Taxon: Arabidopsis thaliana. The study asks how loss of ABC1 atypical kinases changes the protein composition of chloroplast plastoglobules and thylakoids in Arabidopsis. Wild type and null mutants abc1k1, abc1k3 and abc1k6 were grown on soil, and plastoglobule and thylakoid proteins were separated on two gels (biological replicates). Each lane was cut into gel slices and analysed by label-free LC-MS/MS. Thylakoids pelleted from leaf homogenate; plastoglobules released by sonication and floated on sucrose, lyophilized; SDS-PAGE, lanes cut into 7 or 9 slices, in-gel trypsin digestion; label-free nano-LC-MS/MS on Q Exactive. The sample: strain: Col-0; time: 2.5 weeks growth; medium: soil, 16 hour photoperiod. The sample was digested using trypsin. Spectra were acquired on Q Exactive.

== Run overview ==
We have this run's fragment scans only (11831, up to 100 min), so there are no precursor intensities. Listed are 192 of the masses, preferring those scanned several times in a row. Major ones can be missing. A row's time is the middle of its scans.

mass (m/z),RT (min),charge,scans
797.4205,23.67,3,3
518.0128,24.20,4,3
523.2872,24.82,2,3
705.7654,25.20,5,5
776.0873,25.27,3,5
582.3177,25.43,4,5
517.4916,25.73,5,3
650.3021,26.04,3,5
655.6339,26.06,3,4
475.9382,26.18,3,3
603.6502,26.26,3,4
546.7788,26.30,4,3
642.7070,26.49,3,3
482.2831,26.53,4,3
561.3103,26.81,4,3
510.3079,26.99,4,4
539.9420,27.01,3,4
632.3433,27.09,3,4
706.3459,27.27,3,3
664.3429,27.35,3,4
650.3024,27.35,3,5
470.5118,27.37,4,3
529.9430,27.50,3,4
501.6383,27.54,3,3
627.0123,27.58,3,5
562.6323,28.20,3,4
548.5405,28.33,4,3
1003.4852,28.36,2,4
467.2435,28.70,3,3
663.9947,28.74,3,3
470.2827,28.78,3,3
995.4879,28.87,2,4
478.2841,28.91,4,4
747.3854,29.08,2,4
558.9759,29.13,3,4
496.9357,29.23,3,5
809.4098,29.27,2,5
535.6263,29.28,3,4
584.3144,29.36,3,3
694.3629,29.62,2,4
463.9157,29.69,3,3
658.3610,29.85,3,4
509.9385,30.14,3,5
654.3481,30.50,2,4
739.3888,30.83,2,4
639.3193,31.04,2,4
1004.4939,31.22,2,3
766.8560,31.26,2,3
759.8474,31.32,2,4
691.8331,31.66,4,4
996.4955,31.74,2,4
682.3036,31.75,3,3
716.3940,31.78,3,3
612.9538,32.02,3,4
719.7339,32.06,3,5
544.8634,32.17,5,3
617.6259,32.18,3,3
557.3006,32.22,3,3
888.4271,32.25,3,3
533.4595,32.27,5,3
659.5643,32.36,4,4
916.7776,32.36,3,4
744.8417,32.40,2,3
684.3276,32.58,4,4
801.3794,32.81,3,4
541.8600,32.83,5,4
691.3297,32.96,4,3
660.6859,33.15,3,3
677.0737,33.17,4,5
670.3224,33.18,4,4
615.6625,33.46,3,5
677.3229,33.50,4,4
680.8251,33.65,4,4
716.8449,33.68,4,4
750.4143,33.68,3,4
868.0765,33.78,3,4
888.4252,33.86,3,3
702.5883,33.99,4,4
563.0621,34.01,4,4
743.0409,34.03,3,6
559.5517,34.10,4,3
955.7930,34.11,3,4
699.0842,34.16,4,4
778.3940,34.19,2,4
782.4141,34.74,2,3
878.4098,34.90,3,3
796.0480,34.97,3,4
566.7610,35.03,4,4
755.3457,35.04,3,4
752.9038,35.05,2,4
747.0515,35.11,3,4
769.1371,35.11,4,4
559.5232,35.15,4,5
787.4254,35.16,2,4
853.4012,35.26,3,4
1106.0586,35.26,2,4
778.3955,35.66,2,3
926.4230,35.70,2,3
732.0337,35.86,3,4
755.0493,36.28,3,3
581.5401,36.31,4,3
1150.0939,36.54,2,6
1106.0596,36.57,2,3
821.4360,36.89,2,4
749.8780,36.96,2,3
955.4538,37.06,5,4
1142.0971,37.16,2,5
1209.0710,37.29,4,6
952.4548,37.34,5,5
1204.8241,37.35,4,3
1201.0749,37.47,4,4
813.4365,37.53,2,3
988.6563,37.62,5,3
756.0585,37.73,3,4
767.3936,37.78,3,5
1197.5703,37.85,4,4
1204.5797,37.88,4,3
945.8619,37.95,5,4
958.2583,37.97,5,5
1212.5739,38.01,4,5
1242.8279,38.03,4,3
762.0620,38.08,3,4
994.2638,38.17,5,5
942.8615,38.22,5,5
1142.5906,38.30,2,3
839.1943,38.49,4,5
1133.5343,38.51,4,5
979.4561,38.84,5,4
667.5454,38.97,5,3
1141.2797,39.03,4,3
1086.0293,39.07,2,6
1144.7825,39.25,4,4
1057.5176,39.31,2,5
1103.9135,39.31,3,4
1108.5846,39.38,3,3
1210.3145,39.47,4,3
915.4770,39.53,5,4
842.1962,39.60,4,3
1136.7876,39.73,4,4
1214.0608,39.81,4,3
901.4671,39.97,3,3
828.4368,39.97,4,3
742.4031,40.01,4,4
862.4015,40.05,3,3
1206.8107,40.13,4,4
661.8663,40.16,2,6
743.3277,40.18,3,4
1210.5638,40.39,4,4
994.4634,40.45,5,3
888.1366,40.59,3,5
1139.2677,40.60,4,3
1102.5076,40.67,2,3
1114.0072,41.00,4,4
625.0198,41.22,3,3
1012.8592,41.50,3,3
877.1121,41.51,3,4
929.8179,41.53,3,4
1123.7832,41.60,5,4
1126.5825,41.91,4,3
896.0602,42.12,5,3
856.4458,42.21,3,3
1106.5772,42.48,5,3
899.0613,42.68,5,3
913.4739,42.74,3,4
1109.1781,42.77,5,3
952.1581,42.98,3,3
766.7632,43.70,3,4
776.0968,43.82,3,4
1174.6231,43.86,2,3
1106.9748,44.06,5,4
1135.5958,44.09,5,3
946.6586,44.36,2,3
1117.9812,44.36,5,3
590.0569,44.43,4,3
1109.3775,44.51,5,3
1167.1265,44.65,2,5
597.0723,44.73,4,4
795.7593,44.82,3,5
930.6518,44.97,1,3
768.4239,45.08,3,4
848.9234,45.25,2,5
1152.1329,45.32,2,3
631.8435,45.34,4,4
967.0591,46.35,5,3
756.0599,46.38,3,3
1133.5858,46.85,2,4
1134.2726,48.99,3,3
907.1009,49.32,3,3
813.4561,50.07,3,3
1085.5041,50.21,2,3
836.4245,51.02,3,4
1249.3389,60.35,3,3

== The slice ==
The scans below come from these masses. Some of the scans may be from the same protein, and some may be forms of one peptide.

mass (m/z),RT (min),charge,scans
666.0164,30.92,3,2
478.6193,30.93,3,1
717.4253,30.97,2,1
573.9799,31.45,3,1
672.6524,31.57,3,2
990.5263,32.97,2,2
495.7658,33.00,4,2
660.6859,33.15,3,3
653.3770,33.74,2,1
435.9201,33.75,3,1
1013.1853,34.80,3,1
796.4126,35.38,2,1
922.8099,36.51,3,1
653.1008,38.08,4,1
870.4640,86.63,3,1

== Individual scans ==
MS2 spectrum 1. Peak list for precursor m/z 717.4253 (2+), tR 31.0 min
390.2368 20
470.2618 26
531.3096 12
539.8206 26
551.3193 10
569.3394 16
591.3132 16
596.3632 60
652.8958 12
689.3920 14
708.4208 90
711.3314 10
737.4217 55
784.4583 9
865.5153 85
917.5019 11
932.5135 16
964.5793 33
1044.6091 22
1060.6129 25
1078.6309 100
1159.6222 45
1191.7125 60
Sequence: EIINVKSFIDKK
ID confidence: 99%
Close rivals: none
Source protein: Oxygen-evolving enhancer protein 3-2, chloroplastic (PSBQ2, Q41932)
Peak annotations: 1078.6309 y9, 708.4208 precursor-H2O(2+), 865.5153 y7, 596.3632 y10(2+), 1191.7125 y10, 737.4217 y6, 1159.6222 b10, 964.5793 y8, 470.2618 b4, 539.8206 y9(2+), 1060.6129 y9-H2O, 1044.6091 b9, 390.2368 y3, 569.3394 b5, 531.3096 y9-NH3(2+), 652.8958 y11(2+), 551.3193 b5-H2O, 784.4583 b7

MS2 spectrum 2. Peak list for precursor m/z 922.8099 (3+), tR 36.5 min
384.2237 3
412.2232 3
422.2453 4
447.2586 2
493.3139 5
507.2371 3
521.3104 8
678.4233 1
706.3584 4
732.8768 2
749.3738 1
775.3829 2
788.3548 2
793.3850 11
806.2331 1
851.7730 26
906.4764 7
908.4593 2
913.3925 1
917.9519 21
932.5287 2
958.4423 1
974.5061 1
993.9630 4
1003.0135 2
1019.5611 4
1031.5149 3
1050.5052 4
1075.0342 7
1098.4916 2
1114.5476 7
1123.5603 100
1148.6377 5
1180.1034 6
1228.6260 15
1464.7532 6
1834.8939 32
Sequence: VGGPPLPSGGLPGTDNSDQARDFSLALK
ID confidence: 90%
Close rivals: none
Source protein: Oxygen-evolving enhancer protein 3-2, chloroplastic (PSBQ2, Q41932)
Peak annotations: 1123.5603 y22(2+), 1834.8939 y17, 851.7730 y25(3+), 917.9519 y17(2+), 1228.6260 y24(2+), 521.3104 b6, 1114.5476 y22-H2O(2+), 1075.0342 y21(2+), 1180.1034 y23(2+), 1464.7532 y13, 493.3139 a6, 1148.6377 y10, 1031.5149 y20(2+), 412.2232 internal PSGGL, 1003.0135 y19(2+), 732.8768 y13(2+), 932.5287 b11, 678.4233 y6, 974.5061 y18(2+)

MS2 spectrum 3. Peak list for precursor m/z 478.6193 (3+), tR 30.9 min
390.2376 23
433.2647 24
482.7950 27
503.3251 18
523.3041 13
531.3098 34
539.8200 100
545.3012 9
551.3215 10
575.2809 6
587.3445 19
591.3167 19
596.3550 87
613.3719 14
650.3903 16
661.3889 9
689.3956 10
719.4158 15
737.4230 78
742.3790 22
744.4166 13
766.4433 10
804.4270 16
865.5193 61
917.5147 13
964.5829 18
Same neutral mass as scan 1, at another charge and at about the same time. Recurring here: scan 1's y3, y6, y7, y8, y9(2+) and y10(2+).
Sequence: EIINVKSFIDKK
ID confidence: 99%
Close rivals: none
Source protein: Oxygen-evolving enhancer protein 3-2, chloroplastic (PSBQ2, Q41932)
Peak annotations: 539.8200 y9(2+), 596.3550 y10(2+), 737.4230 y6, 865.5193 y7, 531.3098 y9-NH3(2+), 482.7950 y8(2+), 433.2647 y7(2+), 390.2376 y3, 503.3251 y4, 964.5829 y8, 650.3903 y5, 719.4158 y6-H2O, 551.3215 b5-H2O, 766.4433 b7-H2O

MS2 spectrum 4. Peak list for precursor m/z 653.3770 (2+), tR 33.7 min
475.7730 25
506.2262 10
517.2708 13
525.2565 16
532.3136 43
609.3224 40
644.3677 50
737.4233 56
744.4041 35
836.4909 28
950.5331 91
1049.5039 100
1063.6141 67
Relative to scan 1, this peptide measures about 128.10 Da lighter. Moved by the same mass, divided by the ion's charge: scan 1's y6 to 609.3224 (y5 here), y7 to 737.4233 (y6 here), y8 to 836.4909 (y7 here), y9 to 950.5331 (y8 here), y9(2+) to 475.7730 (y8(2+) here).
Sequence: EIINVKSFIDK
ID confidence: 99%
Close rivals: none
Source protein: Oxygen-evolving enhancer protein 3-2, chloroplastic (PSBQ2, Q41932)
Peak annotations: 950.5331 y8, 1063.6141 y9, 737.4233 y6, 644.3677 precursor-H2O(2+), 532.3136 y9(2+), 609.3224 y5, 836.4909 y7, 475.7730 y8(2+)

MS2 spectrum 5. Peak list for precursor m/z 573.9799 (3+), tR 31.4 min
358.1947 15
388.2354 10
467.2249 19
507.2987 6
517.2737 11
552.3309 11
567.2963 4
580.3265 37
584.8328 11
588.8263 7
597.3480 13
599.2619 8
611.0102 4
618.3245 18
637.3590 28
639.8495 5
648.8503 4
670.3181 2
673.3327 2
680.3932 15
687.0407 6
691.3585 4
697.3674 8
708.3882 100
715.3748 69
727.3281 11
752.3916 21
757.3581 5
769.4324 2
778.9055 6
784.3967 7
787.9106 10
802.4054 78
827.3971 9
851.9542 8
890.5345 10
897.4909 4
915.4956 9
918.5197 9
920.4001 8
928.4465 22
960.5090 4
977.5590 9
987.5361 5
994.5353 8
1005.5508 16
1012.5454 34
Sequence: RFYIQPLSPTEAAAR
ID confidence: 99%
Close rivals: none
Source protein: Oxygen-evolving enhancer protein 3-2, chloroplastic (PSBQ2, Q41932)
Peak annotations: 708.3882 b5, 802.4054 y8, 715.3748 y7, 580.3265 b4, 1012.5454 y10, 618.3245 y6, 1005.5508 b8, 358.1947 y7(2+), 680.3932 a5, 552.3309 a4, 517.2737 y5, 388.2354 y4, 918.5197 b7, 915.4956 y9, 977.5590 a8, 994.5353 y10-H2O, 697.3674 y7-H2O, 784.3967 y8-H2O, 987.5361 b8-H2O, 897.4909 y9-H2O, 691.3585 b5-NH3

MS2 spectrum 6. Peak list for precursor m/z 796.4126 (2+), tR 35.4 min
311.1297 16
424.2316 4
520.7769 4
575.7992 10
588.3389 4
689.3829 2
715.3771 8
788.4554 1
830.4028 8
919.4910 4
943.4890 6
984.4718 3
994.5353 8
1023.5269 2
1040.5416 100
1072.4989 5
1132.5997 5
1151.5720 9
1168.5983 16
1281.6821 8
Sequence: FYIQPLS(+27.99)PTEAAAR
ID confidence: 40%
Close rivals: none
Source protein: Oxygen-evolving enhancer protein 3-2, chloroplastic (PSBQ2, Q41932), if the peptide is right
Peak annotations: 1040.5416 y10, 1168.5983 y11, 575.7992 y11-H2O(2+), 1151.5720 y11-NH3, 715.3771 y7, 830.4028 y8, 1281.6821 y12, 943.4890 y9, 520.7769 y10(2+)

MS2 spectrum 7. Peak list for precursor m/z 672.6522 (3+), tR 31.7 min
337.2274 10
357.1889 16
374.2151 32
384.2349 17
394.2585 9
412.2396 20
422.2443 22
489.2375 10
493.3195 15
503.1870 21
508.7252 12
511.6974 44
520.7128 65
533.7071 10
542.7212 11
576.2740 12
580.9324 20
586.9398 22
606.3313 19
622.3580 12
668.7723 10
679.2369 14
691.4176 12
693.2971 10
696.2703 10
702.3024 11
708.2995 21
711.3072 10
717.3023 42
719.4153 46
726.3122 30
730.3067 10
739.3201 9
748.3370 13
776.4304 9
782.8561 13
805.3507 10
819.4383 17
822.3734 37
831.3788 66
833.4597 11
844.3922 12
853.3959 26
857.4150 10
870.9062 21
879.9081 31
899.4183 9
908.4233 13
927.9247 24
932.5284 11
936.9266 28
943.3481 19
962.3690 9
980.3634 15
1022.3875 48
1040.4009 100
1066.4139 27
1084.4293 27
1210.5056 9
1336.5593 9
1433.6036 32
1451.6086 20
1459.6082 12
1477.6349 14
Sequence: VGGPPLPSGGLPGTDNSDQAR, carrying an aluminium ion in place of three protons (+23.958 Da) at an undetermined site
ID confidence: 40%
Close rivals: none
Source protein: Oxygen-evolving enhancer protein 3-2, chloroplastic (PSBQ2, Q41932), if the peptide is right
Peak annotations: 374.2151 y3, 1066.4139 y10-H2O, 1084.4293 y10, 853.3959 y17(2+), 819.4383 b10, 357.1889 y3-NH3, 1477.6349 y15-H2O, 844.3922 y17-H2O(2+), 576.2740 y5, 932.5284 b11, 542.7212 y10(2+), 489.2375 y4, 533.7071 y10-H2O(2+), 739.3201 y15-H2O(2+)

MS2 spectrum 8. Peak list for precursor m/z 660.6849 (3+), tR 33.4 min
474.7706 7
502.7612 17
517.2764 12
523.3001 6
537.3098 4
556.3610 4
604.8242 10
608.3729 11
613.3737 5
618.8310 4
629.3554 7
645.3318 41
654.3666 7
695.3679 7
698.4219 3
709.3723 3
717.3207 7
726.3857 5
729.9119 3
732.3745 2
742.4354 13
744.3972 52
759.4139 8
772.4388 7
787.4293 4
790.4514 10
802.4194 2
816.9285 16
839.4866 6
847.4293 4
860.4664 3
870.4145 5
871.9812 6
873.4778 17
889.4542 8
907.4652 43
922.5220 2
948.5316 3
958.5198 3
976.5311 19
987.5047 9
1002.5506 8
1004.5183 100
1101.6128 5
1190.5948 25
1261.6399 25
Sequence: SFIDKKAWPYVQNDLR
ID confidence: 99%
Close rivals: none
Source protein: Oxygen-evolving enhancer protein 3-2, chloroplastic (PSBQ2, Q41932)
Peak annotations: 1004.5183 y8, 744.3972 y6, 907.4652 y7, 645.3318 y5, 1261.6399 y10, 1190.5948 y9, 976.5311 b8, 873.4778 y14(2+), 502.7612 y8(2+), 816.9285 y13(2+), 517.2764 y4, 790.4514 b7, 987.5047 y8-NH3, 759.4139 y12(2+), 889.4542 y7-H2O, 695.3679 y11(2+), 717.3207 internal PYVQND, 772.4388 b7-H2O, 726.3857 y6-H2O, 618.8310 b10(2+), 958.5198 b8-H2O, 948.5316 a8, 732.3745 b12(2+)

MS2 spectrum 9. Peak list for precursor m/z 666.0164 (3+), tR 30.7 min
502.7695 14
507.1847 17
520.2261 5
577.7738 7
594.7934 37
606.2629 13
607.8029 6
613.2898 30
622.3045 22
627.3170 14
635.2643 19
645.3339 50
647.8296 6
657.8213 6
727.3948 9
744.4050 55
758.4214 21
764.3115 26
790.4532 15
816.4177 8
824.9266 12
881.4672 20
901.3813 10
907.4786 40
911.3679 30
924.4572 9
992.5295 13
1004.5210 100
Sequence: SFIDKKAW(+15.99)PYVQNDLR
ID confidence: 40%
Close rivals: none
Source protein: Oxygen-evolving enhancer protein 3-2, chloroplastic (PSBQ2, Q41932), if the peptide is right
Peak annotations: 1004.5210 y8, 744.4050 y6, 645.3339 y5, 907.4786 y7, 594.7934 y9-H2O(2+), 758.4214 y12-H2O(2+), 881.4672 y14(2+), 790.4532 b7, 502.7695 y8(2+), 627.3170 y5-H2O, 992.5295 b8, 824.9266 y13(2+), 816.4177 y13-NH3(2+)

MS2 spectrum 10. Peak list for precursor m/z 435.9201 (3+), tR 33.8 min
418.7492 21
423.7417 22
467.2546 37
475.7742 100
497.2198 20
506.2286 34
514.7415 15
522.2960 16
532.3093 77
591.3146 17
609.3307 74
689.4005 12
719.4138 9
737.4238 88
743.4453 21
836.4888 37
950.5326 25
The same neutral mass as scan 4, at another charge and at about the same time. The peaks in common include that scan's y5, y6, y7, y8, y8(2+) and y9(2+).
Sequence: EIINVKSFIDK
ID confidence: 99%
Close rivals: none
Source protein: Oxygen-evolving enhancer protein 3-2, chloroplastic (PSBQ2, Q41932)
Peak annotations: 475.7742 y8(2+), 737.4238 y6, 532.3093 y9(2+), 609.3307 y5, 836.4888 y7, 467.2546 y8-NH3(2+), 950.5326 y8, 418.7492 y7(2+), 591.3146 y5-H2O, 522.2960 y4, 719.4138 y6-H2O

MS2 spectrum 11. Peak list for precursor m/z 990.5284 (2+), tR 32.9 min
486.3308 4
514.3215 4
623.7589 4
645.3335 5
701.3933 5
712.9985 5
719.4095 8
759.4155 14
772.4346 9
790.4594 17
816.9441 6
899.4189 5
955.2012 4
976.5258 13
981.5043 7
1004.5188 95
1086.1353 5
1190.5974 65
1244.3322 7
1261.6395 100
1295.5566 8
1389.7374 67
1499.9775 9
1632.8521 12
Same neutral mass as scan 8, at another charge. Recurring here: scan 8's b8, y5, y8, y9, y10 and y12(2+).
Sequence: SFIDKKAWPYVQNDLR
ID confidence: 90%
Close rivals: none
Source protein: Oxygen-evolving enhancer protein 3-2, chloroplastic (PSBQ2, Q41932)
Peak annotations: 1261.6395 y10, 1004.5188 y8, 1389.7374 y11, 1190.5974 y9, 759.4155 y12(2+), 976.5258 b8, 1632.8521 y13, 772.4346 b7-H2O, 719.4095 b6, 645.3335 y5, 701.3933 b6-H2O

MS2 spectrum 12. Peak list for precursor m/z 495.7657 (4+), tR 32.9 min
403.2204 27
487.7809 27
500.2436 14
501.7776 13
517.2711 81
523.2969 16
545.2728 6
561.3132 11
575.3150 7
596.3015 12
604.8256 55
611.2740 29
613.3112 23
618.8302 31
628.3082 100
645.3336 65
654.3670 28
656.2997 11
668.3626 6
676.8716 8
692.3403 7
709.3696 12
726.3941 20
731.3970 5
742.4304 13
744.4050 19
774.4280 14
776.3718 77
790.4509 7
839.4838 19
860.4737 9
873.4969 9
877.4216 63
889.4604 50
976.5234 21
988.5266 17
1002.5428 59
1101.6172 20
The same neutral mass as scan 8, in a different charge state. Recurring here: that scan's b7, b8, b10(2+), y4, y5 and y6.
Sequence: SFIDKKAWPYVQNDLR
ID confidence: 90%
Close rivals: none
Source protein: Oxygen-evolving enhancer protein 3-2, chloroplastic (PSBQ2, Q41932)
Peak annotations: 628.3082 y5-NH3, 517.2711 y4, 645.3336 y5, 889.4604 y7-H2O, 618.8302 b10(2+), 976.5234 b8, 726.3941 y6-H2O, 744.4050 y6, 500.2436 y4-NH3, 790.4509 b7, 668.3626 b11(2+)

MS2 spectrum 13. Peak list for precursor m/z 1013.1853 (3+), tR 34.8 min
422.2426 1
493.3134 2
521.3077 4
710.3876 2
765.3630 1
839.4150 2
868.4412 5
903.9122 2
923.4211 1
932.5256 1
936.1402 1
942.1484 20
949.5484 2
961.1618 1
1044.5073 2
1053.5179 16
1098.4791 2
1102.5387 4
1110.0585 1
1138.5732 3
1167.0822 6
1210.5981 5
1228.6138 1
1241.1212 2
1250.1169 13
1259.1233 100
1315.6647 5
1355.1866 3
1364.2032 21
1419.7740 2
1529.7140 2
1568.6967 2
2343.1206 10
Compared with scan 2, the neutral mass is about 271.13 Da heavier. Recurring here: that scan's b6 and b11. Moved by the same mass, divided by the ion's charge: scan 2's y6 to 949.5484 (y8 here), y10 to 1419.7740 (y12 here), y13(2+) to 868.4412 (y15(2+) here), y17(2+) to 1053.5179 (y19(2+) here), y18(2+) to 1110.0585 (y20(2+) here).
Sequence: VGGPPLPSGGLPGTDNSDQARDFSLALKDR
ID confidence: 90%
Close rivals: none
Source protein: Oxygen-evolving enhancer protein 3-2, chloroplastic (PSBQ2, Q41932)
Peak annotations: 1259.1233 y24(2+), 1364.2032 y26(2+), 942.1484 y27(3+), 1053.5179 y19(2+), 1250.1169 y24-H2O(2+), 1167.0822 y22(2+), 1315.6647 y25(2+), 1210.5981 y23(2+), 868.4412 y15(2+), 521.3077 b6, 1355.1866 y26-H2O(2+), 1138.5732 y21(2+), 1419.7740 y12, 493.3134 a6, 1044.5073 y19-H2O(2+), 710.3876 y12(2+), 949.5484 y8, 1110.0585 y20(2+), 961.1618 y28(3+), 932.5256 b11

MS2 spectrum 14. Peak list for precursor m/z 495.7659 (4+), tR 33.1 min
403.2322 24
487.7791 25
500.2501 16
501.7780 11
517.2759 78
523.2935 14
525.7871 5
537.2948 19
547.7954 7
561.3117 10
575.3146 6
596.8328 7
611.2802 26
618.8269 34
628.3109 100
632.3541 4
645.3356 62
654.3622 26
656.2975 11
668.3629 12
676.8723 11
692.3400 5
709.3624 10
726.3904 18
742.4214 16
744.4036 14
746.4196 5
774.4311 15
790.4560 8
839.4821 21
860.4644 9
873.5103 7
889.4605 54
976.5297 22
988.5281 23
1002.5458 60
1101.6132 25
The same precursor as scan 12 and at about the same time. Recurring here: that scan's b7, b8, b10(2+), b11(2+), y4, y5 and y6.
Sequence: SFIDKKAWPYVQNDLR
ID confidence: 90%
Close rivals: none
Source protein: Oxygen-evolving enhancer protein 3-2, chloroplastic (PSBQ2, Q41932)
Peak annotations: 628.3109 y5-NH3, 517.2759 y4, 645.3356 y5, 889.4605 y7-H2O, 618.8269 b10(2+), 403.2322 y3, 976.5297 b8, 537.2948 b9(2+), 726.3904 y6-H2O, 500.2501 y4-NH3, 744.4036 y6, 668.3629 b11(2+), 790.4560 b7

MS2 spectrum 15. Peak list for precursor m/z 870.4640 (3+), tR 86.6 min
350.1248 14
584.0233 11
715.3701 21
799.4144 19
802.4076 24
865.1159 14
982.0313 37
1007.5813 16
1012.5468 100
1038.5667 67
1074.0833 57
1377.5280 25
Relative to scan 5, this peptide measures about 889.45 Da heavier. Shared peaks include that scan's y7, y8 and y10.
Sequence: DFSLALKDRFYIQPLSPTEAAAR
ID confidence: 90%
Close rivals: none
Source protein: Oxygen-evolving enhancer protein 3-2, chloroplastic (PSBQ2, Q41932)
Peak annotations: 1012.5468 y10, 1038.5667 y18(2+), 1074.0833 y19(2+), 982.0313 y17(2+), 802.4076 y8, 715.3701 y7, 799.4144 b13(2+)

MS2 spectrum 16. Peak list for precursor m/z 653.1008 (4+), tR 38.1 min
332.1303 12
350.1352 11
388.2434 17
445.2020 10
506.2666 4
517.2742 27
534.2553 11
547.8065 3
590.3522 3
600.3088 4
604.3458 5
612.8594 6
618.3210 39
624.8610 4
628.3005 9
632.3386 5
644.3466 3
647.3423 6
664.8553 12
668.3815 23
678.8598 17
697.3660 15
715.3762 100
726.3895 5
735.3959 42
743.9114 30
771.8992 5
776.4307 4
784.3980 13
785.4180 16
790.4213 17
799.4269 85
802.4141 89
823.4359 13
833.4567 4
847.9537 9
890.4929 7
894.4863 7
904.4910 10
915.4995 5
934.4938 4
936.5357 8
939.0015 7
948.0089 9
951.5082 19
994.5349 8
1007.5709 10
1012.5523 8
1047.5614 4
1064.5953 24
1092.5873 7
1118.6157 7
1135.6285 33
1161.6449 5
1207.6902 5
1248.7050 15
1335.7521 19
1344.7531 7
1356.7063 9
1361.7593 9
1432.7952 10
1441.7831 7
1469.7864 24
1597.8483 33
Same neutral mass as scan 15, in a different charge state, but 49 min earlier. Shared peaks include that scan's b13(2+), y7, y8 and y10.
Sequence: DFSLALKDRFYIQPLSPTEAAAR
ID confidence: 99%
Close rivals: none
Source protein: Oxygen-evolving enhancer protein 3-2, chloroplastic (PSBQ2, Q41932)
Peak annotations: 715.3762 y7, 802.4141 y8, 799.4269 b13(2+), 735.3959 b12(2+), 618.3210 y6, 1597.8483 b13, 517.2742 y5, 1469.7864 b12, 678.8598 b11(2+), 790.4213 b13-H2O(2+), 697.3660 y7-H2O, 784.3980 y8-H2O, 332.1303 b3-H2O, 534.2553 b5, 350.1352 b3, 904.4910 b15(2+), 445.2020 b4-H2O, 847.9537 b14(2+), 948.0089 b16(2+), 1356.7063 b11, 994.5349 y10-H2O, 1012.5523 y10, 939.0015 b16-H2O(2+), 1441.7831 a12, 647.3423 b6, 632.3386 b16(3+), 726.3895 b12-H2O(2+), 915.4995 y9, 600.3088 y6-H2O, 506.2666 a5

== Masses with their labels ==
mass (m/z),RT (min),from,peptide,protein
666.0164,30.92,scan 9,SFIDKKAW(+15.99)PYVQNDLR (only a guess),"PSBQ2, if the peptide is right"
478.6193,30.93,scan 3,EIINVKSFIDKK,PSBQ2
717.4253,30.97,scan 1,EIINVKSFIDKK,PSBQ2
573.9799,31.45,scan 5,RFYIQPLSPTEAAAR,PSBQ2
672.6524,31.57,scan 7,VGGPPLPSGGLPGTDNSDQAR + an aluminium ion in place of three protons (+23.958 Da) (site open) (only a guess),"PSBQ2, if the peptide is right"
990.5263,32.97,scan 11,SFIDKKAWPYVQNDLR,PSBQ2
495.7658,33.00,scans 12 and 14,SFIDKKAWPYVQNDLR,PSBQ2
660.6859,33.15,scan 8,SFIDKKAWPYVQNDLR,PSBQ2
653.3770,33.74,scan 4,EIINVKSFIDK,PSBQ2
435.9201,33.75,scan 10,EIINVKSFIDK,PSBQ2
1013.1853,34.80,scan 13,VGGPPLPSGGLPGTDNSDQARDFSLALKDR,PSBQ2
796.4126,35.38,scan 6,FYIQPLS(+27.99)PTEAAAR (only a guess),"PSBQ2, if the peptide is right"
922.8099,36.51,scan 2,VGGPPLPSGGLPGTDNSDQARDFSLALK,PSBQ2
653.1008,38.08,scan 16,DFSLALKDRFYIQPLSPTEAAAR,PSBQ2
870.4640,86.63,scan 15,DFSLALKDRFYIQPLSPTEAAAR,PSBQ2

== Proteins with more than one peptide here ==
- Scans 1, 2, 3, 4, 5, 8, 10, 11, 12, 13, 14, 15 and 16: 7 peptides of Oxygen-evolving enhancer protein 3-2, chloroplastic (PSBQ2, Q41932). These scans cover residues 89-132 and 139-160 of its 230 residues. Scans 6, 7 and 9 may belong here too.